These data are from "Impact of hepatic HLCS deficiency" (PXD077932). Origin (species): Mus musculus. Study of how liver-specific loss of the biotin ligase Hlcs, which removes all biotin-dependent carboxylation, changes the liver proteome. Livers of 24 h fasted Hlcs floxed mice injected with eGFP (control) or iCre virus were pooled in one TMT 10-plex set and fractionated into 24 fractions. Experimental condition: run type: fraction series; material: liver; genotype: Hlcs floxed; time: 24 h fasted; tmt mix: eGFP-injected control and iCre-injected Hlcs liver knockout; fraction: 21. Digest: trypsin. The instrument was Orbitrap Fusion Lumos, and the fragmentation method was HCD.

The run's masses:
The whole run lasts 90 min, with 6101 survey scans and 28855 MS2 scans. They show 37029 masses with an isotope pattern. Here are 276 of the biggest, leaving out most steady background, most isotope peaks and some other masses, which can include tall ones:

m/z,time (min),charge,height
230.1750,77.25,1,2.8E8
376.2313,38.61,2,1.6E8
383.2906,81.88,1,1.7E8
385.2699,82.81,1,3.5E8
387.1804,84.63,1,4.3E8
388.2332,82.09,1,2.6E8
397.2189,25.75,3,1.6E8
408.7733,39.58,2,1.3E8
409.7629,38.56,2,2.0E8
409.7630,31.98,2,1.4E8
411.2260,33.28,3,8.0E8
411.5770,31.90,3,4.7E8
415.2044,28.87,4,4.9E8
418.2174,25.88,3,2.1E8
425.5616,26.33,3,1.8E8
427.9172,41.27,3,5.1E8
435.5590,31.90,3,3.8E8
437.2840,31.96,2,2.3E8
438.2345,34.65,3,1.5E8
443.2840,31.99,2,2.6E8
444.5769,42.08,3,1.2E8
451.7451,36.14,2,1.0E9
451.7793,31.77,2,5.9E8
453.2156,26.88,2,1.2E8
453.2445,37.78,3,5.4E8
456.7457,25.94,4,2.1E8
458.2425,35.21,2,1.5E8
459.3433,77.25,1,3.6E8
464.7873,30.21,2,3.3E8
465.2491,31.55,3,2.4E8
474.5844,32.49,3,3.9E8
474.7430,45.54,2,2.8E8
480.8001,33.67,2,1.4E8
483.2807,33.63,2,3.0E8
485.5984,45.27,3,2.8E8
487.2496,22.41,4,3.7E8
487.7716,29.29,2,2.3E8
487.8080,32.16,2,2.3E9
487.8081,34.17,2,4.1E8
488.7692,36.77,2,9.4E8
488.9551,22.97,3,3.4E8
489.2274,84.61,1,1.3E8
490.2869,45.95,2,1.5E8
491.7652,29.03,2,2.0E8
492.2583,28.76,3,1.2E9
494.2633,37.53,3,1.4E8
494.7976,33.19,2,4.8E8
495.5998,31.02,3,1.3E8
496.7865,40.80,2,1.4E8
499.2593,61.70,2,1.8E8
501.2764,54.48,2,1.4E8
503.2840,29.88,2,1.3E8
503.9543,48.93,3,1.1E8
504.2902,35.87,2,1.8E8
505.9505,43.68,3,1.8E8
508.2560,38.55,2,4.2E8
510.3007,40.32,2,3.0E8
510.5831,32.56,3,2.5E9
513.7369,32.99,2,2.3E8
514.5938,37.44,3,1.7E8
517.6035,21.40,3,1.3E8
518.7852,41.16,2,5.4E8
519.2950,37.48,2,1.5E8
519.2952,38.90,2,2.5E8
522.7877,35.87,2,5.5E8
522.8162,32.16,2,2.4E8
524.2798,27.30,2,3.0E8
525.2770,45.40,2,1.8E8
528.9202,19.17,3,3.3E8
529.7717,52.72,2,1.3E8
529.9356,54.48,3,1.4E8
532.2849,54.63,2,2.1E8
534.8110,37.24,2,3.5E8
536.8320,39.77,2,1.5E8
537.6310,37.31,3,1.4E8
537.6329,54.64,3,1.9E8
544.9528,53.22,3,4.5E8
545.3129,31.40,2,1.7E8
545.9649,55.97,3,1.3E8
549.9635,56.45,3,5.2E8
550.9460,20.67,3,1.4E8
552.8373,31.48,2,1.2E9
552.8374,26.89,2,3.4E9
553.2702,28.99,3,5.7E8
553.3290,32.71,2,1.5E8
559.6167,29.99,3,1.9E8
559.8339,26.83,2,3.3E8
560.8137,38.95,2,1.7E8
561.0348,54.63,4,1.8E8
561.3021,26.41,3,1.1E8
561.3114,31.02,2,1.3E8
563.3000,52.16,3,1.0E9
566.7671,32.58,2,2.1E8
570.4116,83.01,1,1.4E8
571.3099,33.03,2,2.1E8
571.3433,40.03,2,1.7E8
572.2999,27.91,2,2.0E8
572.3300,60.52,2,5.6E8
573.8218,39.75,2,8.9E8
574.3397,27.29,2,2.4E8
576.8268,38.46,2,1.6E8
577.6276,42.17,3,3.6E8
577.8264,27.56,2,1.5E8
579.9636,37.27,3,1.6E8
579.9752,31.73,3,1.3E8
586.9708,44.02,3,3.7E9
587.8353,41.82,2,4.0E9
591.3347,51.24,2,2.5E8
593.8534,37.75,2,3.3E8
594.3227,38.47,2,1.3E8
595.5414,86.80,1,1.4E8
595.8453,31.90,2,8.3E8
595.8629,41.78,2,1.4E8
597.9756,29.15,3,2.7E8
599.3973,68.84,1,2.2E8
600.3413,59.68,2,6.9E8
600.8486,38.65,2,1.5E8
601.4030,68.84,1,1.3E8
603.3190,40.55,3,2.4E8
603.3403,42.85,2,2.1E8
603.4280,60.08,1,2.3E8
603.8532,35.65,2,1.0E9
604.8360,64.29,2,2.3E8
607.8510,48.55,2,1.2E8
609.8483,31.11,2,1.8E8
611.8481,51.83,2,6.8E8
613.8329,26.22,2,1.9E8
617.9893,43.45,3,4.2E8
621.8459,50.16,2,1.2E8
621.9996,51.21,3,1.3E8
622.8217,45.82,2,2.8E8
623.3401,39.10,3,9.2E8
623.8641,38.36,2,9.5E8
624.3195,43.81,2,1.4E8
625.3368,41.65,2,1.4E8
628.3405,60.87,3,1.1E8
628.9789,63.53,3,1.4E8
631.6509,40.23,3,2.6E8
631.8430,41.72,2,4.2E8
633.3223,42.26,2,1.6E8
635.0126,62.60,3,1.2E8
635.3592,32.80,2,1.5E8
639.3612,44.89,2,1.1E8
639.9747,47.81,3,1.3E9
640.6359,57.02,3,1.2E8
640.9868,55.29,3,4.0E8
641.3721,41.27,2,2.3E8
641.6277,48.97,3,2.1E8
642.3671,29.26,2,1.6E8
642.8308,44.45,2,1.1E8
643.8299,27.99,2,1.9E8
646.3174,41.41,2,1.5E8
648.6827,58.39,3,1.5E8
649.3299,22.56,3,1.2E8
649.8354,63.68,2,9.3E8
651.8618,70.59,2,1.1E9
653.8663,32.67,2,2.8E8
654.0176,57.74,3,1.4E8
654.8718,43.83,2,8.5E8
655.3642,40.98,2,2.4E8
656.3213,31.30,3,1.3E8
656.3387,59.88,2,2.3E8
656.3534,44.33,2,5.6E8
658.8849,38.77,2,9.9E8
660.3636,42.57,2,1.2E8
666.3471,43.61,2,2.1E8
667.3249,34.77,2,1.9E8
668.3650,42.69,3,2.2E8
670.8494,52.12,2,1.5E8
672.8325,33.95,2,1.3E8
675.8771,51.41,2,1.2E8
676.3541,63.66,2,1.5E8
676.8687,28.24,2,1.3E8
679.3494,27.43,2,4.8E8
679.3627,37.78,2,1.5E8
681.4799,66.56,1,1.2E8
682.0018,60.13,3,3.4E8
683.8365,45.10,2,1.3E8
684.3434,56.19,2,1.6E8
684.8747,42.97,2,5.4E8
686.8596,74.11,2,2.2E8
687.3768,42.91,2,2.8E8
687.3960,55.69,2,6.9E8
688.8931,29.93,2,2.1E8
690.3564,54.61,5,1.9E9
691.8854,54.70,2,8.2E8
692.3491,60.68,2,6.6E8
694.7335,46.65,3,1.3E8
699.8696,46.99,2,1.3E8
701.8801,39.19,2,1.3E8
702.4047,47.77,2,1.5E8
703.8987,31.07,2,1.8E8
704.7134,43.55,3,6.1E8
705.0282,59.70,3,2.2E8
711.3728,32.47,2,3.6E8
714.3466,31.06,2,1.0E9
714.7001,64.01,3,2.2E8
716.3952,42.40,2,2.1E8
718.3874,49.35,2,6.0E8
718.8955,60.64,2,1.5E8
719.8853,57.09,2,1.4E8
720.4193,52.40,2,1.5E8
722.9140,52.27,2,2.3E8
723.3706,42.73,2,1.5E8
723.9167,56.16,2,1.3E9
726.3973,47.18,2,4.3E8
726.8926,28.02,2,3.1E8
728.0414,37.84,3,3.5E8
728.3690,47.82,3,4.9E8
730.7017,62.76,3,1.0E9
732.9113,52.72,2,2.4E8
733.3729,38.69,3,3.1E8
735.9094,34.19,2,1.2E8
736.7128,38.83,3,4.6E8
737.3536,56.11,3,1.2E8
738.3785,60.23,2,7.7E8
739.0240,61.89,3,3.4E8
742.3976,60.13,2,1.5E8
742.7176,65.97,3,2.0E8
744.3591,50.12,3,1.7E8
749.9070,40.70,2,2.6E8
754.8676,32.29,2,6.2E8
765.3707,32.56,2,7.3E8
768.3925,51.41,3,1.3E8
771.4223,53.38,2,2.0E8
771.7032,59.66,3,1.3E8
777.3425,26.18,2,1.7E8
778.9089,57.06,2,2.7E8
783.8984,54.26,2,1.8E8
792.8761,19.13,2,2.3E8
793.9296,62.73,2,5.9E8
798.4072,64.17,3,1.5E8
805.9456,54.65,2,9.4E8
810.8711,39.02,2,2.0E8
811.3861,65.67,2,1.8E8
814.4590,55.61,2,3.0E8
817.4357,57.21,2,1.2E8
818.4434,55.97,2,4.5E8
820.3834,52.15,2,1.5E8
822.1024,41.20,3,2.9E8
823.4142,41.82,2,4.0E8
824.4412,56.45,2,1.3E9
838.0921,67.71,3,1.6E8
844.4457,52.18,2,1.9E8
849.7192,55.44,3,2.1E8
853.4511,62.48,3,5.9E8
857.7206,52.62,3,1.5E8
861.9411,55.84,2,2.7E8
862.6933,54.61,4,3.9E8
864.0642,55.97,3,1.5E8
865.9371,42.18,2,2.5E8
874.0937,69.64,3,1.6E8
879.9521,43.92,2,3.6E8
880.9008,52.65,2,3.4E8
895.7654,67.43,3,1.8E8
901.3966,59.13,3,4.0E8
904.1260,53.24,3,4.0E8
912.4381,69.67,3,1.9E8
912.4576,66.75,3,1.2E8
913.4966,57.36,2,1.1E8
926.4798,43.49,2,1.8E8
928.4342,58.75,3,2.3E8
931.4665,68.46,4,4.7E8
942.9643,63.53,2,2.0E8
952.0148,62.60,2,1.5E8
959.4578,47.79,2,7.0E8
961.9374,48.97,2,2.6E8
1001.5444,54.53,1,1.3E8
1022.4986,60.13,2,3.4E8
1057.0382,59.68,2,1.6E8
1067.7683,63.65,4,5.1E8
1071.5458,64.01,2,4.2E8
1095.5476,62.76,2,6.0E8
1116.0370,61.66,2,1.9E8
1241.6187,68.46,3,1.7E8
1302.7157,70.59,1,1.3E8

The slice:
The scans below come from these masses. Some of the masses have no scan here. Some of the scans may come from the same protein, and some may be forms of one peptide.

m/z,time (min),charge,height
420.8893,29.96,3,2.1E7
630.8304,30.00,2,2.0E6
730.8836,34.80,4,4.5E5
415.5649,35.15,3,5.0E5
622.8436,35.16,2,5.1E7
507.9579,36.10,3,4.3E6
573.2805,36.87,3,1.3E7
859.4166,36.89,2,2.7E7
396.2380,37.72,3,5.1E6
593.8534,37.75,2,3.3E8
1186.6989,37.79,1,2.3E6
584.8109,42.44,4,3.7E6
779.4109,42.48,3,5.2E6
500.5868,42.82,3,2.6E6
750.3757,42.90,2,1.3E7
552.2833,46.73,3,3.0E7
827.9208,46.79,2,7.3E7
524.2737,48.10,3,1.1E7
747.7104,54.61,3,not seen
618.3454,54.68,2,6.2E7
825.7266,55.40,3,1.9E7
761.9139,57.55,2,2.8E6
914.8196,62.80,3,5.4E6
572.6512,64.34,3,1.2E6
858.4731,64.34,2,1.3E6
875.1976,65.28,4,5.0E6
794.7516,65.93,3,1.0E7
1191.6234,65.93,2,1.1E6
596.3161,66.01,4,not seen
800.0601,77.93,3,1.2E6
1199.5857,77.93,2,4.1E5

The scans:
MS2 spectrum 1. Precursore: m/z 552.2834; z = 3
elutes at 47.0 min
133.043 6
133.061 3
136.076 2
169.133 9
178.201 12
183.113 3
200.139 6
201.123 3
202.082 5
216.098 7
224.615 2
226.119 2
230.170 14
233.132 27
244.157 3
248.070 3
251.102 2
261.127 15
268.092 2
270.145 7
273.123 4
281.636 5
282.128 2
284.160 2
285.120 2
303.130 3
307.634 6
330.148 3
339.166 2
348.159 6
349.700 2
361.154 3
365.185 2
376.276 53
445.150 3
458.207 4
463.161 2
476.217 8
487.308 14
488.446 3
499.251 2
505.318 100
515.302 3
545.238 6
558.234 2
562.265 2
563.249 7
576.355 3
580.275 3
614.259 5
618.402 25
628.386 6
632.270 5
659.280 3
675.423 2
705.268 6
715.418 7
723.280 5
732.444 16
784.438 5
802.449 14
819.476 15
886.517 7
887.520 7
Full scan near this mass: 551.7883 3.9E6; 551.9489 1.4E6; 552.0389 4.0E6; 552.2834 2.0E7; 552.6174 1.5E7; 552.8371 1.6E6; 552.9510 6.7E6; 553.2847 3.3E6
Labelled peaks: y1 at 376.276, y2 at 505.318, y3 at 618.402, y4 at 732.444, y5 at 819.476, b2 at 261.127, b3 at 348.159, b4 at 476.217, b5 at 563.249, b6 at 723.280, y2-H2O at 487.308, y2-H2O(2+) at 244.157, y4-NH3 at 715.418, y5-NH3 at 802.449, b3-CH4SO at 284.160, b3-H2O at 330.148, b4-H2O at 458.207, b5-CH4SO at 499.251, b5-H2O at 545.238, b6-CH4SO at 659.280, b6-H2O at 705.268, a2 at 233.132, internal-IS-H2O at 183.113, internal-IS at 201.123, internal-SN at 202.082, internal-SQ at 216.098, internal-SC(cam) at 248.070, internal-SQS-H2O at 285.120, internal-SQS at 303.130, internal-SC(cam)L at 361.154, internal-SQSC(cam) at 463.161, C(cam) immonium at 133.043, whole tag at 230.170
Peptide call: M(ox)ISQSC(cam)LSNIEK(tmt)
P(correct): 99%
Alternative assignments: none close

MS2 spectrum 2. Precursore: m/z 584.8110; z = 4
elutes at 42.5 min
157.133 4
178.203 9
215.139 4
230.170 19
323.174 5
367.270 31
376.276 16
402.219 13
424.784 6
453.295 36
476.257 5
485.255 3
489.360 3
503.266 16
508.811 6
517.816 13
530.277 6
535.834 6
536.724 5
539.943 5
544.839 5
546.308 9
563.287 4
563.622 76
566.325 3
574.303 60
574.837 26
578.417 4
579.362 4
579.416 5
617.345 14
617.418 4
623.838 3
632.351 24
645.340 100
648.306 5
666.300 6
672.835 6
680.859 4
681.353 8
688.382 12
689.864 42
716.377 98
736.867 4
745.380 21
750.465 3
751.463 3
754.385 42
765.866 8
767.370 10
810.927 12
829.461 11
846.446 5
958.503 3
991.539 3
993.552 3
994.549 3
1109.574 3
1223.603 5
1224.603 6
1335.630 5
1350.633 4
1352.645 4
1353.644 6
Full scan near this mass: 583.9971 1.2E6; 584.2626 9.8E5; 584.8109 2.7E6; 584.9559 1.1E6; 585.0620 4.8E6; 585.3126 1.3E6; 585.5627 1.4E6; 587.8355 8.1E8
Labelled peaks: y1 at 376.276, y2(2+) at 367.270, y3(2+) at 424.784, y4(2+) at 453.295, y5(2+) at 517.816, y6(2+) at 574.837, y7(2+) at 632.351, y8(2+) at 689.864, y9(2+) at 754.385, y10(2+) at 810.927, y11(2+) at 846.446, b2 at 402.219, b3 at 503.266, b4 at 574.303, b5 at 645.340, b6 at 716.377, b7 at 829.461, b8 at 958.503, y5-H2O(2+) at 508.811, y6-NH3(2+) at 566.325, y7-NH3(2+) at 623.838, y8-H2O(2+) at 680.859, y8-NH3(2+) at 681.353, y9-H2O(2+) at 745.380, b3-H2O at 485.255, a4 at 546.308, a5 at 617.345, a6 at 688.382, whole tag at 230.170
Peptide call: (tmt)-GDTAAALEDDNEGDK(tmt)K(tmt)
P(correct): 99%
Alternative assignments: none close

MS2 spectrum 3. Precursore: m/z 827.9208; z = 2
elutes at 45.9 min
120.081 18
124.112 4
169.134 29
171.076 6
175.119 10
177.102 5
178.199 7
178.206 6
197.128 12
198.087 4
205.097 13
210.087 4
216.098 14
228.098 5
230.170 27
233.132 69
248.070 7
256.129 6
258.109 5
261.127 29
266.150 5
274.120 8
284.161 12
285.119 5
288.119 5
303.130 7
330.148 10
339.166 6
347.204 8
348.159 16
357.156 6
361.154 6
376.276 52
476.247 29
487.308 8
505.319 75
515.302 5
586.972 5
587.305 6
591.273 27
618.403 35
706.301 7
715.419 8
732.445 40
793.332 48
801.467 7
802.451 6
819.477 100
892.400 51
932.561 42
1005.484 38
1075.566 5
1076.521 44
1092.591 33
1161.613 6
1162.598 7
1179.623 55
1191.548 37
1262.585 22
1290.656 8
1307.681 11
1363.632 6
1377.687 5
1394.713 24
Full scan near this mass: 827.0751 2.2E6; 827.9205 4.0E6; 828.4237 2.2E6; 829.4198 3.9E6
The same neutral mass as scan 1, in a different charge state. Recurring here: that scan's b2, b3, y1, y2, y3, y4 and y5.
Labelled peaks: y1 at 376.276, y2 at 505.319, y3 at 618.403, y4 at 732.445, y5 at 819.477, y6 at 932.561, y7 at 1092.591, y8 at 1179.623, y9 at 1307.681, y10 at 1394.713, b2 at 261.127, b3 at 348.159, y2-H2O at 487.308, y4-NH3 at 715.419, y5-H2O at 801.467, y5-NH3 at 802.451, y7-NH3 at 1075.566, y8-H2O at 1161.613, y8-NH3 at 1162.598, y9-NH3 at 1290.656, y10-NH3 at 1377.687, b2-CH4SO at 197.128, b3-CH4SO at 284.161, b3-H2O at 330.148, a2 at 233.132, internal-SQ-H2O at 198.087, internal-SQ at 216.098, internal-SC(cam) at 248.070, internal-C(cam)L at 274.120, internal-SQS-H2O at 285.119, internal-SQS at 303.130, internal-SC(cam)L at 361.154, whole tag at 230.170
Peptide call: M(ox)ISQSC(cam)LSNIEK(tmt)
P(correct): 99%
Alternative assignments: none close

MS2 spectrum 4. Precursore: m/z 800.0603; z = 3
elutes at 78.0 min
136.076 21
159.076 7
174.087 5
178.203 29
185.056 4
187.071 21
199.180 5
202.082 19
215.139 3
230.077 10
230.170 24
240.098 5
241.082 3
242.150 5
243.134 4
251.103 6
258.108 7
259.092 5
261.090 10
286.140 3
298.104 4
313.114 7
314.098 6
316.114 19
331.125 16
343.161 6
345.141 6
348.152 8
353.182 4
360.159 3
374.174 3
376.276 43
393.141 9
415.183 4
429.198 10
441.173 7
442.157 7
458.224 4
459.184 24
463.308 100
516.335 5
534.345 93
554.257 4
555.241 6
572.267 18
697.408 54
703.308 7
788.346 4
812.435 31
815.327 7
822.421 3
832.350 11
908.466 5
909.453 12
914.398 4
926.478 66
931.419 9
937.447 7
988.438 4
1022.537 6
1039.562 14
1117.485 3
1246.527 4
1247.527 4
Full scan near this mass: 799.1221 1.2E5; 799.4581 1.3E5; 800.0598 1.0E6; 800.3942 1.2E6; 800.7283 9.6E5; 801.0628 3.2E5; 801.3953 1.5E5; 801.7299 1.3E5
Labelled peaks: y1 at 376.276, y2 at 463.308, y3 at 534.345, y4 at 697.408, y5 at 812.435, y6 at 926.478, y7 at 1039.562, b2 at 202.082, b3 at 331.125, b4 at 459.184, b5 at 572.267, b6 at 703.308, b7 at 832.350, b8 at 931.419, b9 at 988.438, b10 at 1117.485, b11 at 1246.527, y3-H2O at 516.335, y6-H2O at 908.466, y6-NH3 at 909.453, y7-NH3 at 1022.537, b2-NH3 at 185.056, b3-H2O at 313.114, b3-NH3 at 314.098, b4-H2O at 441.173, b4-NH3 at 442.157, b5-H2O at 554.257, b5-NH3 at 555.241, b7-NH3 at 815.327, b8-NH3 at 914.398, a2 at 174.087, internal-AS at 159.076, internal-GE at 187.071, internal-EL-CO at 215.139, internal-ND at 230.077, internal-EQ-H2O at 240.098, internal-EE-H2O at 241.082, internal-QI at 242.150, internal-EL at 243.134, internal-EQ at 258.108, internal-EE at 259.092, internal-ME at 261.090, internal-EVG at 286.140, internal-GEE-H2O at 298.104, internal-GEE at 316.114, internal-IND at 343.161, internal-SEQ at 345.141, internal-MEV at 360.159, internal-IME at 374.174, internal-NDY at 393.141, internal-EVGE at 415.183, internal-GEEL at 429.198, internal-SEQI at 458.224, Y immonium at 136.076, whole tag at 230.170, b11 M+1 at 1247.527
Peptide call: NSEQIMEVGEELINDYASK(tmt)
P(correct): 99%
Alternative assignments: none close

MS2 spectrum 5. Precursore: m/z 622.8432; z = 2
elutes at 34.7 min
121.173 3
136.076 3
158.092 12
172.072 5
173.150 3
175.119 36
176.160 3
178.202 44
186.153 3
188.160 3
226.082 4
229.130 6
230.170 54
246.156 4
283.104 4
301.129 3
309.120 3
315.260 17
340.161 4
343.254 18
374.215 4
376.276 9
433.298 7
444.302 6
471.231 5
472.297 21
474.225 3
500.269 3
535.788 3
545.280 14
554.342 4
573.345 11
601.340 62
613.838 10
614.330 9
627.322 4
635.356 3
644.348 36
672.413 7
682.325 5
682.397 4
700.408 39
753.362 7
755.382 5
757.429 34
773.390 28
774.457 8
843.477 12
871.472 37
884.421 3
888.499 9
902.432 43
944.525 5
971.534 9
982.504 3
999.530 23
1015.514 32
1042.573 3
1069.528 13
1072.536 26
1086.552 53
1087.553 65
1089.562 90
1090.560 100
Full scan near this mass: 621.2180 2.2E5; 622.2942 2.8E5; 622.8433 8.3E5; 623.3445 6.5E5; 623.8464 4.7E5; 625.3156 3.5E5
Labelled peaks: y1 at 175.119, y2 at 246.156, y3 at 374.215, y5 at 545.280, y6 at 644.348, y7 at 773.390, y8 at 902.432, b1 at 343.254, b2 at 472.297, b3 at 601.340, b4 at 700.408, b5 at 757.429, b6 at 871.472, b7 at 999.530, y1-NH3 at 158.092, y2-NH3 at 229.130, y4-NH3 at 471.231, y6-NH3 at 627.322, y7-H2O at 755.382, y8-H2O at 884.421, b4-H2O at 682.397, b7-NH3 at 982.504, a1 at 315.260, a2 at 444.302, a3 at 573.345, a4 at 672.413, a6 at 843.477, a7 at 971.534, prec-H2O(2+) at 613.838, prec-NH3(2+) at 614.330, internal-GN at 172.072, whole tag at 230.170
Peptide call: (tmt)-LEEVGNQAR
P(correct): 99%
Alternative assignments: none close

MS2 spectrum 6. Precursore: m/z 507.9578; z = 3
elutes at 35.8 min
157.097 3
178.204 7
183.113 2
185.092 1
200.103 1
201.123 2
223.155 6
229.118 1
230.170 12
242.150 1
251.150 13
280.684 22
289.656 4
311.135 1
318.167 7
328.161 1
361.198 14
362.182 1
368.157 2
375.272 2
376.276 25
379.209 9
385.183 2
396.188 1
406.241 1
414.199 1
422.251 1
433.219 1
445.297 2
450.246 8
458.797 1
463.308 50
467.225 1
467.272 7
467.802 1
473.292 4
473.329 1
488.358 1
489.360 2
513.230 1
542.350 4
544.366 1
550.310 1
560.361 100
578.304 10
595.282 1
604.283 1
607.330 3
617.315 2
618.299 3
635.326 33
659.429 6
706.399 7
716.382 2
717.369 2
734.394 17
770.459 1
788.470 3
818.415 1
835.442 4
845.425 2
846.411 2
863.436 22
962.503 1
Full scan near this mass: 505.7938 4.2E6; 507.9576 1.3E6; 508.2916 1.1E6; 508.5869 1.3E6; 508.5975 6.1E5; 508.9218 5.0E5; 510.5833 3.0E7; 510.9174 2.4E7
Labelled peaks: y1 at 376.276, y2 at 463.308, y3 at 560.361, y3(2+) at 280.684, y4 at 659.429, y5 at 788.470, b2 at 251.150, b3 at 379.209, b4 at 450.246, b5 at 578.304, b5(2+) at 289.656, b6 at 635.326, b6(2+) at 318.167, b7 at 734.394, b8 at 863.436, b9 at 962.503, y2-H2O at 445.297, y3-H2O at 542.350, y5-H2O at 770.459, b3-H2O at 361.198, b3-NH3 at 362.182, b4-NH3 at 433.219, b6-H2O at 617.315, b6-NH3 at 618.299, b7-H2O at 716.382, b7-NH3 at 717.369, b8-H2O at 845.425, b8-NH3 at 846.411, a2 at 223.155, a4 at 422.251, a5 at 550.310, a6 at 607.330, a7 at 706.399, a8 at 835.442, internal-GV at 157.097, internal-PS at 185.092, internal-QA at 200.103, internal-VE-CO at 201.123, internal-VE at 229.118, internal-LQ at 242.150, internal-QAQ at 328.161, internal-QAQG at 385.183, internal-QGVE at 414.199, whole tag at 230.170
Peptide call: HLQAQGVEVPSK(tmt)
P(correct): 99%
Alternative assignments: none close

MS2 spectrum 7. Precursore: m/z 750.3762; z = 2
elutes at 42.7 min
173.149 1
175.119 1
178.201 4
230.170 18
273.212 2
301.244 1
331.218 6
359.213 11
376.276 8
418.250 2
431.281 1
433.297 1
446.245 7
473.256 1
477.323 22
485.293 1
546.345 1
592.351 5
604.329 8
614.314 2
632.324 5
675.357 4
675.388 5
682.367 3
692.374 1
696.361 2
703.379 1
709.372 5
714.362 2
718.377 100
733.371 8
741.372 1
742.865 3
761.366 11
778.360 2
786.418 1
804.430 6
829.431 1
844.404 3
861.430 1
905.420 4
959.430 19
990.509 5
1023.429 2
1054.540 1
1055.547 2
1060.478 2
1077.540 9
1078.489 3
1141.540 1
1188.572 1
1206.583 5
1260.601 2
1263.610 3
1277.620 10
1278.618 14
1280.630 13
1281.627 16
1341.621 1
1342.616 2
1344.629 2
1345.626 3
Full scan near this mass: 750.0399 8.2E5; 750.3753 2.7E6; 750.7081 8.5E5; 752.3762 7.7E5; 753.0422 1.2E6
Labelled peaks: y1 at 376.276, y2 at 477.323, y3 at 592.351, y7 at 1141.540, b1 at 359.213, b2 at 446.245, b3 at 632.324, b4 at 761.366, b6 at 1023.429, y4-CH4SO at 675.388, y5-CH4SO at 804.430, y6-CH4SO at 990.509, y7-CH4SO at 1077.540, b3-H2O at 614.314, b5-CH4SO at 844.404, b6-CH4SO at 959.430, b7-CH4SO at 1060.478, a1 at 331.218, a2 at 418.250, a3 at 604.329, a4 at 733.371, prec-CH4SO(2+) at 718.377, prec-H2O(2+) at 741.372, whole tag at 230.170
Peptide call: (tmt)-ESWEM(ox)DTK(tmt)
P(correct): 99%
Alternative assignments: none close
Likely co-fragmented peptide: (tmt)-ENM(ox)ASLQSSPQHQELFR (3+, m/z 749.71): y1 at 175.119, b2 at 473.256, y5 at 692.374, b5 at 778.360, y6 at 829.431, y8 at 1054.540

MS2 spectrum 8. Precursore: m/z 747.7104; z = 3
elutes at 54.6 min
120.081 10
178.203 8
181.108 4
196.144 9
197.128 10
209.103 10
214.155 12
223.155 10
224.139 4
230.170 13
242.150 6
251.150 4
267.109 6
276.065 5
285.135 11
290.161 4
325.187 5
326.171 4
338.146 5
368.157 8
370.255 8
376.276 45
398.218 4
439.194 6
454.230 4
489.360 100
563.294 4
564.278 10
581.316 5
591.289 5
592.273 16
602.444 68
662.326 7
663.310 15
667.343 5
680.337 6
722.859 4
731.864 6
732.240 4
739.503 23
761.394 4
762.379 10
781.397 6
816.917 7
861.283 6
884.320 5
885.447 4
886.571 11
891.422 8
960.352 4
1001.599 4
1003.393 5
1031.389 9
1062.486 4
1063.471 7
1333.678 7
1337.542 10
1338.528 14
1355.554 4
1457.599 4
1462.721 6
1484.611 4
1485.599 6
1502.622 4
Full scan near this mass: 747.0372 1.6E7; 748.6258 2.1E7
Labelled peaks: y1 at 376.276, y2 at 489.360, y3 at 602.444, y4 at 739.503, y4(2+) at 370.255, y5 at 886.571, y6 at 1001.599, y7(2+) at 581.316, y9 at 1333.678, y9(2+) at 667.343, y10 at 1462.721, y10(2+) at 731.864, y11(2+) at 781.397, y12(2+) at 816.917, y13(2+) at 885.447, b2 at 242.150, b6 at 680.337, b12 at 1355.554, b13 at 1502.622, y10-H2O(2+) at 722.859, b2-H2O at 224.139, b3-H2O at 325.187, b3-NH3 at 326.171, b4-H2O at 454.230, b5-H2O at 591.289, b5-NH3 at 592.273, b6-H2O at 662.326, b6-NH3 at 663.310, b7-H2O at 761.394, b7-NH3 at 762.379, b8-NH3 at 891.422, b10-H2O at 1062.486, b10-NH3 at 1063.471, b12-H2O at 1337.542, b12-NH3 at 1338.528, b13-H2O at 1484.611, b13-NH3 at 1485.599, a2 at 214.155, internal-HA-CO at 181.108, internal-HA at 209.103, internal-HI-CO at 223.155, internal-HI at 251.150, internal-EH at 267.109, internal-DC(cam) at 276.065, internal-FH at 285.135, internal-EHA at 338.146, internal-TEH at 368.157, internal-FHI at 398.218, internal-TEHA at 439.194, F immonium at 120.081, whole tag at 230.170
Peptide call: QLTEHAVEGDC(cam)DFHILK(tmt)
P(correct): 99%
Alternative assignments: none close

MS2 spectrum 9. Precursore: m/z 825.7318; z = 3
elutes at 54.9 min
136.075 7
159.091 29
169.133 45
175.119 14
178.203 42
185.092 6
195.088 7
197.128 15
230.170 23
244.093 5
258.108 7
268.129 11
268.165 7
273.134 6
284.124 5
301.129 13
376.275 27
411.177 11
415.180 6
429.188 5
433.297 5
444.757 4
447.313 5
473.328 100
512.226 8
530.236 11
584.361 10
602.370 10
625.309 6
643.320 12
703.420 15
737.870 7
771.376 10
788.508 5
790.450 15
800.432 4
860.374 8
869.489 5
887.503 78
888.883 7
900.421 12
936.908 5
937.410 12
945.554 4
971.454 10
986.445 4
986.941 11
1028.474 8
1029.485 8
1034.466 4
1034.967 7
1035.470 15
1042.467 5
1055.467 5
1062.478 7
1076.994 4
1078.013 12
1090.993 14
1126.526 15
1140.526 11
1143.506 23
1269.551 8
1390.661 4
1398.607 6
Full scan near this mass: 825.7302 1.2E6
Labelled peaks: y1 at 376.275, y2 at 473.328, y3 at 602.370, y4 at 703.420, y5 at 790.450, y6 at 887.503, b2 at 301.129, b3 at 429.188, b4 at 530.236, b5 at 643.320, b6 at 771.376, b7 at 900.421, b8 at 971.454, b9 at 1028.474, b10 at 1143.506, b16(2+) at 937.410, y3-H2O at 584.361, y6-H2O at 869.489, b3-H2O at 411.177, b4-H2O at 512.226, b5-H2O at 625.309, a2 at 273.134, internal-VP-CO at 169.133, internal-PS at 185.092, internal-VP at 197.128, internal-AGD at 244.093, internal-QE at 258.108, internal-PSTE at 415.180, Y immonium at 136.075, W immonium at 159.091, whole tag at 230.170, b9 M+1 at 1029.485
Peptide call: HYQTIQEAGDWC(cam)VPSTEPK(tmt)
P(correct): 99%
Alternative assignments: none close

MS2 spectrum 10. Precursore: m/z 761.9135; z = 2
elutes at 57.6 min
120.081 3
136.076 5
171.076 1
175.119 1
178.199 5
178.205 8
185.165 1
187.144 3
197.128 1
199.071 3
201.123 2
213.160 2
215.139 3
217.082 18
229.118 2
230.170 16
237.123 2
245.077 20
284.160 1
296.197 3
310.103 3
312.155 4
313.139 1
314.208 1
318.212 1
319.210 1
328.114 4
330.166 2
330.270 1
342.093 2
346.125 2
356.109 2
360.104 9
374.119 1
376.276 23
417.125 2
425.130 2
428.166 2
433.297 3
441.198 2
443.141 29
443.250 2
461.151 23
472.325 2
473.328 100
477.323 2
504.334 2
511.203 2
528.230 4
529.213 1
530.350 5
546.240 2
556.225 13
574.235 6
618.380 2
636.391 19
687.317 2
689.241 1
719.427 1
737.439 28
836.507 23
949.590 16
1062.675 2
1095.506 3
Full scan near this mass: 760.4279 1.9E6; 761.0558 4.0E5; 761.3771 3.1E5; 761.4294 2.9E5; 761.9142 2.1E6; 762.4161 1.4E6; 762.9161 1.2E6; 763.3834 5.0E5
Labelled peaks: y1 at 376.276, y2 at 473.328, y3 at 636.391, y4 at 737.439, y5 at 836.507, y6 at 949.590, y7 at 1062.675, b2 at 245.077, b3 at 360.104, b4 at 461.151, b5 at 574.235, b6 at 687.317, y3-H2O at 618.380, y4-H2O at 719.427, b3-H2O at 342.093, b4-H2O at 443.141, b5-H2O at 556.225, a2 at 217.082, a5 at 546.240, internal-IV-CO at 185.165, internal-TI-CO at 187.144, internal-TI-H2O at 197.128, internal-VT at 201.123, internal-IV at 213.160, internal-TI at 215.139, internal-IVT-H2O at 296.197, internal-DTI-H2O at 312.155, internal-IVT at 314.208, internal-EDT-H2O at 328.114, internal-DTI at 330.166, internal-EDT at 346.125, internal-DTII at 443.250, Y immonium at 136.076, whole tag at 230.170
Peptide call: DEDTIIVTYPK(tmt)
P(correct): 99%
Alternative assignments: none close

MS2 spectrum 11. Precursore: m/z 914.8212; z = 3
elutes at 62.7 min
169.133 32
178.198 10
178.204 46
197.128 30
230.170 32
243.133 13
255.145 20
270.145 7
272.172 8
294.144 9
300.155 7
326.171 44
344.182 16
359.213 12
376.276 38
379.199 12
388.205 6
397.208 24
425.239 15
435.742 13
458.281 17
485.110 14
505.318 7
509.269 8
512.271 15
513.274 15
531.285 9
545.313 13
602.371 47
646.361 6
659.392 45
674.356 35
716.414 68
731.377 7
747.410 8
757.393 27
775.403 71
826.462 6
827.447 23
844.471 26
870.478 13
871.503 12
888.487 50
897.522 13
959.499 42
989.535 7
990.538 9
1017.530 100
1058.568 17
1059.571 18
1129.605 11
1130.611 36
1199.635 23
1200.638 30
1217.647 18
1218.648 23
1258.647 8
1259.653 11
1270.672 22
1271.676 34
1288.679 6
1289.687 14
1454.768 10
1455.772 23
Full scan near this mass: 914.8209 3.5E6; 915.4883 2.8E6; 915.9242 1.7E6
Labelled peaks: y1 at 376.276, y2 at 505.318, y3 at 602.371, y4 at 659.392, y5 at 716.414, y6 at 844.471, y7 at 959.499, y8 at 1058.568, y9 at 1129.605, y10 at 1258.647, y12 at 1454.768, b1 at 359.213, b2 at 458.281, b3 at 545.313, b4 at 674.356, b5 at 775.403, b6 at 888.487, b7 at 1017.530, b8 at 1130.611, b9 at 1217.647, b10 at 1288.679, y6-H2O at 826.462, y6-NH3 at 827.447, b5-H2O at 757.393, b6-H2O at 870.478, b9-H2O at 1199.635, b10-H2O at 1270.672, a4 at 646.361, a5 at 747.410, a7 at 989.535, internal-PV-CO at 169.133, internal-PV at 197.128, internal-LE at 243.133, internal-VEA at 300.155, internal-PVE at 326.171, internal-ETL at 344.182, internal-APVE at 397.208, whole tag at 230.170, y8 M+1 at 1059.571, b9-H2O M+1 at 1200.638, b9 M+1 at 1218.648, y10 M+1 at 1259.653
Peptide call: (tmt)-EVSETLEISAPVEAVDQGGPEK(tmt)
P(correct): 99%
Alternative assignments: none close

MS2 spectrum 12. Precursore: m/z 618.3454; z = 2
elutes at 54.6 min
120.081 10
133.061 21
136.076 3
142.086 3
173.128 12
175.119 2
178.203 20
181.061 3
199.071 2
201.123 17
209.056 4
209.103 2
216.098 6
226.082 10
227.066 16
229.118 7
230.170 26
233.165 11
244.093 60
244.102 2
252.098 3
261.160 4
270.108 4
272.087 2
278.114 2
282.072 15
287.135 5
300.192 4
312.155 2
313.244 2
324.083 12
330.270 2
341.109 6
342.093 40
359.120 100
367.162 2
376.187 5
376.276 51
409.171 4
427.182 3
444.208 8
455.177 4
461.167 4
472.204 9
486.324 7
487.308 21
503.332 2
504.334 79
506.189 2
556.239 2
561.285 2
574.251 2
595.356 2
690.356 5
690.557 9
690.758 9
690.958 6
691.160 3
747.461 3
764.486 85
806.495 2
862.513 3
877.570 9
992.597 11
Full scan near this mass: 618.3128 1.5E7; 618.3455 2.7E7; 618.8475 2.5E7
Labelled peaks: y1 at 376.276, y2 at 504.334, y4 at 764.486, y5 at 877.570, y6 at 992.597, b2 at 244.093, b3 at 359.120, b4 at 472.204, y2-H2O at 486.324, y2-NH3 at 487.308, y4-NH3 at 747.461, b2-H2O at 226.082, b2-NH3 at 227.066, b3-H2O at 341.109, b3-NH3 at 342.093, b4-NH3 at 455.177, a2 at 216.098, a4 at 444.208, internal-DI-CO at 201.123, internal-DI at 229.118, internal-IF-CO at 233.165, internal-IF at 261.160, internal-DIF at 376.187, F immonium at 120.081, whole tag at 230.170
Peptide call: DQDIFIQK(tmt)
P(correct): 98%
Alternative assignments: none close

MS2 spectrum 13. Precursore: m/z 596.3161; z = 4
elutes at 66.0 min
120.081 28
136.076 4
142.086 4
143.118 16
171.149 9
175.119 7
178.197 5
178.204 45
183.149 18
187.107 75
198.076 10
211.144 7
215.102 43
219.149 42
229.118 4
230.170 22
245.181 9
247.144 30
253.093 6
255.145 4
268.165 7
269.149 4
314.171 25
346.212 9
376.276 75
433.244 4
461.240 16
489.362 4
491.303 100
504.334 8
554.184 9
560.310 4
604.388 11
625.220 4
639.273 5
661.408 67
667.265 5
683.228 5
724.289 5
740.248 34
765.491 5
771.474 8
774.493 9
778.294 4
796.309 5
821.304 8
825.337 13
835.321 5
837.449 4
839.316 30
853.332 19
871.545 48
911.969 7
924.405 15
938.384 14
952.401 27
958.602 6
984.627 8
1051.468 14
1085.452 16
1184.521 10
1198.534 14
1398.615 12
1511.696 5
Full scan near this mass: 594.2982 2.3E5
Labelled peaks: y1 at 376.276, y2 at 491.303, y3 at 604.388, y4 at 661.408, y5 at 774.493, y6 at 871.545, y7 at 984.627, y15(2+) at 911.969, b2 at 215.102, b3 at 314.171, b4 at 461.240, b5 at 560.310, b13 at 1398.615, b14 at 1511.696, a2 at 187.107, a4 at 433.244, internal-IP-CO at 183.149, internal-IP at 211.144, internal-VF-CO at 219.149, internal-DI at 229.118, internal-VF at 247.144, internal-DH at 253.093, internal-PIG at 268.165, internal-VVF at 346.212, F immonium at 120.081, whole tag at 230.170
Peptide call: DVVFVVGEGEDHDIPIGIDK(tmt)
P(correct): 99%
Alternative assignments: none close

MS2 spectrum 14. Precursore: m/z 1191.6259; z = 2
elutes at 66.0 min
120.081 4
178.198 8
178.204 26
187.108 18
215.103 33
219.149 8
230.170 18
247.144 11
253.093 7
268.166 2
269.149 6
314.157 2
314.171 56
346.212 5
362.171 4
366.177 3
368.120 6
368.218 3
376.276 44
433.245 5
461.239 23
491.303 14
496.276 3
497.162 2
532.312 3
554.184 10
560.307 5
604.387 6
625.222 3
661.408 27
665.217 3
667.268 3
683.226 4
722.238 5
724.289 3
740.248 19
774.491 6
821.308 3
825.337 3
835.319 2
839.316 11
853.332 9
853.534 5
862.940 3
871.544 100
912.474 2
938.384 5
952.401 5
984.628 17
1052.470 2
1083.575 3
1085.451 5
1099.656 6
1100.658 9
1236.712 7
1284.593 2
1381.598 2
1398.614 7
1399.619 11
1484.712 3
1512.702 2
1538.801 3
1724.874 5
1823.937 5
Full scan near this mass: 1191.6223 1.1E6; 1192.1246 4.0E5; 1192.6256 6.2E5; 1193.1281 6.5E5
The same neutral mass as scan 13, at another charge and at about the same time. The peaks in common include scan 13's b13, y1, y2, y3, y4, y5, y6 and y7.
Labelled peaks: y1 at 376.276, y2 at 491.303, y3 at 604.387, y4 at 661.408, y5 at 774.491, y6 at 871.544, y7 at 984.628, y8 at 1099.656, y9 at 1236.712, b2 at 215.103, b3 at 314.171, b4 at 461.239, b5 at 560.307, b13 at 1398.614, y6-H2O at 853.534, a2 at 187.108, a4 at 433.245, a5 at 532.312, internal-VF-CO at 219.149, internal-VF at 247.144, internal-DH at 253.093, internal-PIG at 268.166, internal-VVF at 346.212, internal-HDI at 366.177, internal-DHD at 368.120, internal-PIGID at 496.276, internal-EDHD at 497.162, F immonium at 120.081, whole tag at 230.170, y8 M+1 at 1100.658
Peptide call: DVVFVVGEGEDHDIPIGIDK(tmt)
P(correct): 99%
Alternative assignments: none close

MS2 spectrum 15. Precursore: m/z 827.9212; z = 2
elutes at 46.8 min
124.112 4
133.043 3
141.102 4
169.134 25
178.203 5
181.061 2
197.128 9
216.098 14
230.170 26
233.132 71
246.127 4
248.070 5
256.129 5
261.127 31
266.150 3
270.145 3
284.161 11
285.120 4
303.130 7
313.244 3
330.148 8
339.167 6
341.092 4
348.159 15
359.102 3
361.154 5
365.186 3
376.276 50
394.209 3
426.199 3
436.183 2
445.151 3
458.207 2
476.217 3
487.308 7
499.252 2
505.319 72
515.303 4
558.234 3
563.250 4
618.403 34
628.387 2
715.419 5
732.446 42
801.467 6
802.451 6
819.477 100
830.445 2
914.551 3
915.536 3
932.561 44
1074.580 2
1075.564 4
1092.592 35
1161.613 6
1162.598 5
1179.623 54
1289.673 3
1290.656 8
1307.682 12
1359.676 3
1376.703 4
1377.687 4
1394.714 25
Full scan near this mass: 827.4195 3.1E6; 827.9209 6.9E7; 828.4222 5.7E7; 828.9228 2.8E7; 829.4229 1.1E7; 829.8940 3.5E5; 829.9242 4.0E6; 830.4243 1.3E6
The same neutral mass as scan 1, at another charge and at about the same time. Recurring here: scan 1's b3, b4, b5, y1, y2, y3, y4 and y5.
Labelled peaks: y1 at 376.276, y2 at 505.319, y3 at 618.403, y4 at 732.446, y5 at 819.477, y6 at 932.561, y7 at 1092.592, y8 at 1179.623, y9 at 1307.682, y10 at 1394.714, b2 at 261.127, b3 at 348.159, b4 at 476.217, b5 at 563.250, y2-H2O at 487.308, y4-NH3 at 715.419, y5-H2O at 801.467, y5-NH3 at 802.451, y6-H2O at 914.551, y6-NH3 at 915.536, y7-H2O at 1074.580, y7-NH3 at 1075.564, y8-H2O at 1161.613, y8-NH3 at 1162.598, y9-H2O at 1289.673, y9-NH3 at 1290.656, y10-H2O at 1376.703, y10-NH3 at 1377.687, b2-CH4SO at 197.128, b3-CH4SO at 284.161, b3-H2O at 330.148, b4-H2O at 458.207, b5-CH4SO at 499.252, a2 at 233.132, internal-SQ at 216.098, internal-SC(cam) at 248.070, internal-SQS-H2O at 285.120, internal-SQS at 303.130, internal-SC(cam)L at 361.154, C(cam) immonium at 133.043, whole tag at 230.170
Peptide call: M(ox)ISQSC(cam)LSNIEK(tmt)
P(correct): 99%
Alternative assignments: none close

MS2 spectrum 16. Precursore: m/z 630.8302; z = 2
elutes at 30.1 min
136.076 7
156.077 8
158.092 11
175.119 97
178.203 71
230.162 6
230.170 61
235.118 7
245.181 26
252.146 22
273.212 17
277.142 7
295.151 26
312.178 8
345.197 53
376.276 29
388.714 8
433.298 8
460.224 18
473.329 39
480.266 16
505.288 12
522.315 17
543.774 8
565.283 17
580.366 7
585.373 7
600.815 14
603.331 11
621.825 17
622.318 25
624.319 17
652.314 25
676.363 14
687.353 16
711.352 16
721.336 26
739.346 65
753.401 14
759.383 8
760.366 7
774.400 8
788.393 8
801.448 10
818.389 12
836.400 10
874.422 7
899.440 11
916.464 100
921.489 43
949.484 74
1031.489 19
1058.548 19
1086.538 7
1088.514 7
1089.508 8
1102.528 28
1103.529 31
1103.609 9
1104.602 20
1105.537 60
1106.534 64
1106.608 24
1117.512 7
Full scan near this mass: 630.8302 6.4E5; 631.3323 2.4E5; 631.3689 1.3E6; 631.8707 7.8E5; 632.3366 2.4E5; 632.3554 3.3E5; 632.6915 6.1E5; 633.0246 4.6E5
Labelled peaks: y1 at 175.119, y2 at 312.178, y4 at 522.315, y7 at 753.401, y8 at 916.464, b1 at 345.197, b3 at 565.283, b4 at 652.314, b5 at 739.346, b6 at 836.400, b7 at 949.484, b8 at 1086.538, b8(2+) at 543.774, y1-NH3 at 158.092, y2-NH3 at 295.151, y4-NH3 at 505.288, y8-NH3 at 899.440, b5-H2O at 721.336, b6-H2O at 818.389, a2 at 480.266, a4 at 624.319, a5 at 711.352, a7 at 921.489, a8 at 1058.548, prec-H2O(2+) at 621.825, prec-NH3(2+) at 622.318, Y immonium at 136.076, whole tag at 230.170
Peptide call: (tmt)-DYGSSPLHR
P(correct): 99%
Alternative assignments: none close

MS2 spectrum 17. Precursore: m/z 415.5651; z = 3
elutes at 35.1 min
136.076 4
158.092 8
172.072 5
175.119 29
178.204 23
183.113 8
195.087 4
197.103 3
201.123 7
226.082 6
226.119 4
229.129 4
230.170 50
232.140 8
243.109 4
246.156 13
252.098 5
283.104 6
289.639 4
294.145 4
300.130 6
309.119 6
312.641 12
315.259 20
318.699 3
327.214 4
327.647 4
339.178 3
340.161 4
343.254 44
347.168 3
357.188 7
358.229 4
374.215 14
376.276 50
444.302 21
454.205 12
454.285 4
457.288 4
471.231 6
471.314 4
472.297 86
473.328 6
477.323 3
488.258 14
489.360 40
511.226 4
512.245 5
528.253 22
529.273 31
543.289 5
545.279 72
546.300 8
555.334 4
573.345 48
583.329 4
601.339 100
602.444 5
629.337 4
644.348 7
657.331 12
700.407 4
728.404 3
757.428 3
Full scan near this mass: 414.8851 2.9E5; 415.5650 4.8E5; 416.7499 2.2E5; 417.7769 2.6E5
Same neutral mass as scan 5, in a different charge state and at about the same time. Recurring here: scan 5's b3, b4, b5, y1, y2, y3, y5 and y6.
Labelled peaks: y1 at 175.119, y2 at 246.156, y3 at 374.215, y4 at 488.258, y5 at 545.279, y6 at 644.348, b1 at 343.254, b2 at 472.297, b3 at 601.339, b4 at 700.407, b5 at 757.428, y1-NH3 at 158.092, y2-NH3 at 229.129, y3-NH3 at 357.188, y4-NH3 at 471.231, y5-NH3 at 528.253, b2-H2O at 454.285, b3-H2O at 583.329, a1 at 315.259, a2 at 444.302, a3 at 573.345, internal-GN at 172.072, internal-NQ at 243.109, internal-GNQ at 300.130, whole tag at 230.170
Peptide call: (tmt)-LEEVGNQAR
P(correct): 99%
Alternative assignments: none close

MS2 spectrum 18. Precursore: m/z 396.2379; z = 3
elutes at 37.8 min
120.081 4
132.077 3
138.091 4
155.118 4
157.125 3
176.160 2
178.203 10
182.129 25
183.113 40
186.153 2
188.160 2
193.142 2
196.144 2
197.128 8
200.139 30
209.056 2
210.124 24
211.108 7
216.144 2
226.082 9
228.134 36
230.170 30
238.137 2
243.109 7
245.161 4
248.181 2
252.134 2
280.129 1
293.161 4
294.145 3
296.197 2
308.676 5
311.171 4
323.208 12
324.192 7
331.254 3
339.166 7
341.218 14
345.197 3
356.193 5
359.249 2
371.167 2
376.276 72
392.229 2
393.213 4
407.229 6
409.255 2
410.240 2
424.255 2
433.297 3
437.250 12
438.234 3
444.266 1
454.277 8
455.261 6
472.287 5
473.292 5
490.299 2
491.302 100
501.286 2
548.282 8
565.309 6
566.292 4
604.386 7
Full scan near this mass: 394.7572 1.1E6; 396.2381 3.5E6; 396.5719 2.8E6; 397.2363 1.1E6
Labelled peaks: y1 at 376.276, y2 at 491.302, y3 at 604.386, b2 at 228.134, b3 at 341.218, b4 at 455.261, y1-NH3 at 359.249, y2-H2O at 473.292, b2-H2O at 210.124, b2-NH3 at 211.108, b3-H2O at 323.208, b3-NH3 at 324.192, b4-H2O at 437.250, b4-NH3 at 438.234, b5-H2O at 565.309, b5-NH3 at 566.292, a2 at 200.139, internal-NQ at 243.109, internal-LNQ at 356.193, whole tag at 230.170
Peptide call: QVLNQIDK(tmt)
P(correct): 99%
Alternative assignments: none close

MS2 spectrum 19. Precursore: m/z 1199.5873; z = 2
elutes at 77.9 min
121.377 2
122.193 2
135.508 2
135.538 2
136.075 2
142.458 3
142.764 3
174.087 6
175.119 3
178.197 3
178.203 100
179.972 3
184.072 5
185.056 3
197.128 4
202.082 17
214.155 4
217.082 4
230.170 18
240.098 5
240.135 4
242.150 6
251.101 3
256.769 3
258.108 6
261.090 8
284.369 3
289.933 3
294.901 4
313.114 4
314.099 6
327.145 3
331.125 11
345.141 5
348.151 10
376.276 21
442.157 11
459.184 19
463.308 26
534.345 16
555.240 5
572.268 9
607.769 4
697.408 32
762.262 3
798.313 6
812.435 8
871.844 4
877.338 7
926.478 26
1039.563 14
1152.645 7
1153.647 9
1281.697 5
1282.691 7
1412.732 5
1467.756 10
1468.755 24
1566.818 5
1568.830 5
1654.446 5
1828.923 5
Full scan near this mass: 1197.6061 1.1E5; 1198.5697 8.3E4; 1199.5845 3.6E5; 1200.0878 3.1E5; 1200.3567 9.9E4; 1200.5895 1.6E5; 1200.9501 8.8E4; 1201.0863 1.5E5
The same neutral mass as scan 4, in a different charge state and at about the same time. Shared peaks include that scan's b5, y1, y2, y3, y4, y5, y6 and y7.
Labelled peaks: y1 at 376.276, y2 at 463.308, y3 at 534.345, y4 at 697.408, y5 at 812.435, y6 at 926.478, y7 at 1039.563, y8 at 1152.645, y9 at 1281.697, y11 at 1467.756, y12 at 1566.818, b2 at 202.082, b3 at 331.125, b4 at 459.184, b5 at 572.268, b2-H2O at 184.072, b2-NH3 at 185.056, b3-H2O at 313.114, b3-NH3 at 314.099, b4-NH3 at 442.157, b5-NH3 at 555.240, a2 at 174.087, internal-QI-CO at 214.155, internal-SE at 217.082, internal-EQ-H2O at 240.098, internal-QI at 242.150, internal-EQ at 258.108, internal-ME at 261.090, internal-SEQ at 345.141, Y immonium at 136.075, whole tag at 230.170, y8 M+1 at 1153.647, y9 M+1 at 1282.691
Peptide call: NSEQIMEVGEELINDYASK(tmt)
P(correct): 99%
Alternative assignments: none close

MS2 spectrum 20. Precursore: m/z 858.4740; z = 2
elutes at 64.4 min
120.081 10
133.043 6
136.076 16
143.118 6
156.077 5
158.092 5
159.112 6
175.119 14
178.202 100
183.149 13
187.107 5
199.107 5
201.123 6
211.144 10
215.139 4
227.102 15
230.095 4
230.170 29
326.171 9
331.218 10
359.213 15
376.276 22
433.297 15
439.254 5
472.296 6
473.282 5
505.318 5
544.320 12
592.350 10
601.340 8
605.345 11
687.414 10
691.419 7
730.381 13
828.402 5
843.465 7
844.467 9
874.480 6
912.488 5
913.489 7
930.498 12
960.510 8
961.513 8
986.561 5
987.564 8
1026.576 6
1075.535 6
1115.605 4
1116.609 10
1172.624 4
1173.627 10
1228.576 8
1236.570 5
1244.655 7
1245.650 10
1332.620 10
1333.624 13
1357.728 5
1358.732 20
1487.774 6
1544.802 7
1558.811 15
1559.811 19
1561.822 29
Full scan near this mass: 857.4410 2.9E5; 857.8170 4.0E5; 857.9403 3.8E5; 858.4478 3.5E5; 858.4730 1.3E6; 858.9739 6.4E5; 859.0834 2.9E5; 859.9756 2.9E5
Labelled peaks: y1 at 175.119, y4 at 473.282, y5 at 544.320, y9 at 986.561, y10 at 1115.605, y11 at 1244.655, y12 at 1357.728, b1 at 359.213, b2 at 472.296, b3 at 601.340, b4 at 730.381, b5 at 843.465, b6 at 930.498, b8 at 1172.624, y1-NH3 at 158.092, b6-H2O at 912.488, a1 at 331.218, whole tag at 230.170, y11 M+1 at 1245.650
Peptide call: (tmt)-ELEELSLEAQGIR
P(correct): 99%
Alternative assignments: none close

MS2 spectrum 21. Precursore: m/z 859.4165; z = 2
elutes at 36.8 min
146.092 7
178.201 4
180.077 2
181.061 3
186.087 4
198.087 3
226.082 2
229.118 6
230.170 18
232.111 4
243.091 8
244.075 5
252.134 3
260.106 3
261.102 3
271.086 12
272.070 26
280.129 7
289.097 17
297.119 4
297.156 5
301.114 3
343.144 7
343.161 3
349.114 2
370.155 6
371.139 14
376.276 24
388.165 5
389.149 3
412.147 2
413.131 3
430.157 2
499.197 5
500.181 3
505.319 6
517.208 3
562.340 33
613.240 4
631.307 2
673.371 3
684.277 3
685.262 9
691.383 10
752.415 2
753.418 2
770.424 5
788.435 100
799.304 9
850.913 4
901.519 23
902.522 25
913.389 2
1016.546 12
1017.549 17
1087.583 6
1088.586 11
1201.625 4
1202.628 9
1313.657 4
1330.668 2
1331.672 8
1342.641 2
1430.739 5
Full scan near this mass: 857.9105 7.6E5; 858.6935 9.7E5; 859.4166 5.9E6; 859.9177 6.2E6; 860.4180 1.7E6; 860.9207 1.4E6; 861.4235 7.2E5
Labelled peaks: y1 at 376.276, y2 at 505.319, y3 at 562.340, y4 at 691.383, y5 at 788.435, y6 at 901.519, y7 at 1016.546, y8 at 1087.583, y9 at 1201.625, y10 at 1330.668, b2 at 289.097, b3 at 388.165, b4 at 517.208, y4-H2O at 673.371, y5-H2O at 770.424, b2-H2O at 271.086, b2-NH3 at 272.070, b3-H2O at 370.155, b3-NH3 at 371.139, b4-H2O at 499.197, b4-NH3 at 500.181, b5-H2O at 613.240, b6-H2O at 684.277, b6-NH3 at 685.262, b7-H2O at 799.304, a2 at 261.102, internal-NA at 186.087, internal-VE at 229.118, internal-C(cam)V-CO at 232.111, internal-C(cam)V at 260.106, internal-NAD at 301.114, internal-VEN at 343.161, internal-C(cam)VE at 389.149, internal-ENAD at 430.157, whole tag at 230.170, y6 M+1 at 902.522
Peptide call: QC(cam)VENADLPEGEK(tmt)
P(correct): 99%
Alternative assignments: none close

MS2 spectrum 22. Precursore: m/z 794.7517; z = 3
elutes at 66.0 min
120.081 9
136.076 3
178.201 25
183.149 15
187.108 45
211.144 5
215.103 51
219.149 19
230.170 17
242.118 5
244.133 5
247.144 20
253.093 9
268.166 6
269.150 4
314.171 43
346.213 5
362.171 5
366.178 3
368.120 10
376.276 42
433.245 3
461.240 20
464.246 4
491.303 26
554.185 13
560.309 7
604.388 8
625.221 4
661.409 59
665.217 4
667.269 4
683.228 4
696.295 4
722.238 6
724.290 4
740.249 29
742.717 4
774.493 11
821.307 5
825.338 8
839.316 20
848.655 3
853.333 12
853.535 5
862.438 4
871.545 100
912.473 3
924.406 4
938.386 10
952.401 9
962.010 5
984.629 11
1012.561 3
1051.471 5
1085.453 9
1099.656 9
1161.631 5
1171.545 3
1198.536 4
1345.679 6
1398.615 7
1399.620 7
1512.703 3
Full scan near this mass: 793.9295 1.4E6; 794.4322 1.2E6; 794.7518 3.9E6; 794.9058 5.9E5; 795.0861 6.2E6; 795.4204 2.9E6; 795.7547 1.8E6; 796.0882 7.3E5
The same neutral mass as scan 13, at another charge and at about the same time. Shared peaks include that scan's b13, y1, y2, y3, y4, y5, y6 and y7.
Labelled peaks: y1 at 376.276, y2 at 491.303, y3 at 604.388, y4 at 661.409, y5 at 774.493, y6 at 871.545, y7 at 984.629, y8 at 1099.656, y14(2+) at 862.438, b2 at 215.103, b3 at 314.171, b4 at 461.240, b5 at 560.309, b13 at 1398.615, y6-H2O at 853.535, a2 at 187.108, a4 at 433.245, internal-IP-CO at 183.149, internal-IP at 211.144, internal-VF-CO at 219.149, internal-VF at 247.144, internal-DH at 253.093, internal-PIG at 268.166, internal-VVF at 346.213, internal-HDI at 366.178, internal-DHD at 368.120, F immonium at 120.081, whole tag at 230.170, b13 M+1 at 1399.620
Peptide call: DVVFVVGEGEDHDIPIGIDK(tmt)
P(correct): 99%
Alternative assignments: none close

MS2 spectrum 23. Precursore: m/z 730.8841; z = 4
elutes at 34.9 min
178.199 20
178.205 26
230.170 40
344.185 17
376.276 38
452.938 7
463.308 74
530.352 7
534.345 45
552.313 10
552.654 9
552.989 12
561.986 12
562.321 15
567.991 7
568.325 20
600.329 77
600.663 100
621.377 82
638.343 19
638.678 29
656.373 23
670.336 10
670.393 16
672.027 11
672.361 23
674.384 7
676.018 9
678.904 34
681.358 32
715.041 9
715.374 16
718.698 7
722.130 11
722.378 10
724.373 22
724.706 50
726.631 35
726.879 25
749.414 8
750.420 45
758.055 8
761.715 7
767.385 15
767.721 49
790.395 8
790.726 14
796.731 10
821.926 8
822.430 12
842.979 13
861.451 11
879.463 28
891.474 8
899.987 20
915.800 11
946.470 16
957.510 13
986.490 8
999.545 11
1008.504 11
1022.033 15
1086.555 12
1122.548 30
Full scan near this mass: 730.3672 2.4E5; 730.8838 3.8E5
Labelled peaks: y1 at 376.276, y2 at 463.308, y3 at 534.345, y4 at 621.377, y5 at 750.420, y6 at 879.463, y7 at 1008.504, y8 at 1122.548, b4(2+) at 344.185, b8 at 999.545, b9(2+) at 678.904, b9(3+) at 452.938, b12(3+) at 561.986, b13(2+) at 899.987, b13(3+) at 600.329, b14(3+) at 638.343, b15(3+) at 681.358, b16(3+) at 724.373, b17(3+) at 767.385, y6-H2O at 861.451, b4-NH3 at 670.336, b9-NH3(2+) at 670.393, b13-NH3(2+) at 891.474, prec-NH3(4+) at 726.631, whole tag at 230.170, b12(3+) M+1 at 562.321, b13(3+) M+1 at 600.663, b14(3+) M+1 at 638.678, b16(3+) M+1 at 724.706, prec-NH3(4+) M+1 at 726.879
Peptide call: (tmt)-ADRDAAAVK(tmt)PTEN(deam)NEEESASK(tmt)
P(correct): 85%
Alternative assignments: none close

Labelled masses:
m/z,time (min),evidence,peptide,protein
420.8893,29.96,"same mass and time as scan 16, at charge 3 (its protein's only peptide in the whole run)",(tmt)-DYGSSPLHR,Ptbp1 (rests on one peptide)
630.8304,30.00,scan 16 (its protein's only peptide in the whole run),(tmt)-DYGSSPLHR,Ptbp1 (rests on one peptide)
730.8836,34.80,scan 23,(tmt)-ADRDAAAVK(tmt)PTEN(deam)NEEESASK(tmt),Eif5b
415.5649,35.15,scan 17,(tmt)-LEEVGNQAR,Apoe
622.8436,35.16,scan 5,(tmt)-LEEVGNQAR,Apoe
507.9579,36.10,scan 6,HLQAQGVEVPSK(tmt),Eif5b
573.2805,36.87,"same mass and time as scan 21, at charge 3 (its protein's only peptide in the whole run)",QC(cam)VENADLPEGEK(tmt),Psmd1 (rests on one peptide)
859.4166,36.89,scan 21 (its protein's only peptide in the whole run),QC(cam)VENADLPEGEK(tmt),Psmd1 (rests on one peptide)
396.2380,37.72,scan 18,QVLNQIDK(tmt),Ahsg
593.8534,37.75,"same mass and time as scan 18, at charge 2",QVLNQIDK(tmt),Ahsg
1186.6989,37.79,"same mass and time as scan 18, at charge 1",QVLNQIDK(tmt),Ahsg
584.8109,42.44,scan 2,(tmt)-GDTAAALEDDNEGDK(tmt)K(tmt),Eif5b
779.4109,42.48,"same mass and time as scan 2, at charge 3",(tmt)-GDTAAALEDDNEGDK(tmt)K(tmt),Eif5b
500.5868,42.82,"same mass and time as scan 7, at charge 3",(tmt)-ESWEM(ox)DTK(tmt),Fkbp5
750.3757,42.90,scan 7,(tmt)-ESWEM(ox)DTK(tmt),Fkbp5
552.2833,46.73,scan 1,M(ox)ISQSC(cam)LSNIEK(tmt),Sult2a8
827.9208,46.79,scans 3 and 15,M(ox)ISQSC(cam)LSNIEK(tmt),Sult2a8
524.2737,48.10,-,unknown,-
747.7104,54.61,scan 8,QLTEHAVEGDC(cam)DFHILK(tmt),Ahsg
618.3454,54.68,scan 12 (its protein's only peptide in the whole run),DQDIFIQK(tmt),Blvra (rests on one peptide)
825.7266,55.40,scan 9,HYQTIQEAGDWC(cam)VPSTEPK(tmt),Pdk2
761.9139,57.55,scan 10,DEDTIIVTYPK(tmt),Sult2a8
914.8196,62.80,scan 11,(tmt)-EVSETLEISAPVEAVDQGGPEK(tmt),Eif5b
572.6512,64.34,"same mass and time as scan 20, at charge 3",(tmt)-ELEELSLEAQGIR,Eif5b
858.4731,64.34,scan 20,(tmt)-ELEELSLEAQGIR,Eif5b
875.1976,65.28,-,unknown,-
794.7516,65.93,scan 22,DVVFVVGEGEDHDIPIGIDK(tmt),Fkbp5
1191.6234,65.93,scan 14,DVVFVVGEGEDHDIPIGIDK(tmt),Fkbp5
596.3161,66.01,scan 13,DVVFVVGEGEDHDIPIGIDK(tmt),Fkbp5
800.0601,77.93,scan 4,NSEQIMEVGEELINDYASK(tmt),Emc2
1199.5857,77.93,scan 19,NSEQIMEVGEELINDYASK(tmt),Emc2

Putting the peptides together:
- Scans 1, 3, 10 and 15: 2 peptides of Sulfotransferase 2A8 (Sult2a8, Q8BGL3). These scans cover residues 34-44 and 227-238 of its 282 residues.
- Scans 2, 6, 11, 20 and 23: 5 peptides of Eukaryotic translation initiation factor 5B (Eif5b, Q05D44). These scans cover residues 61-94, 298-313, 424-435 and 461-482 of its 1216 residues.
- Scans 7, 13, 14 and 22: 2 peptides of Peptidyl-prolyl cis-trans isomerase FKBP5 (Fkbp5, Q64378). These scans cover residues 185-204 and 255-262 of its 456 residues.
- Scans 8 and 18: 2 peptides of Alpha-2-HS-glycoprotein (Ahsg, P29699). These scans cover residues 58-65 and 104-120 of its 345 residues.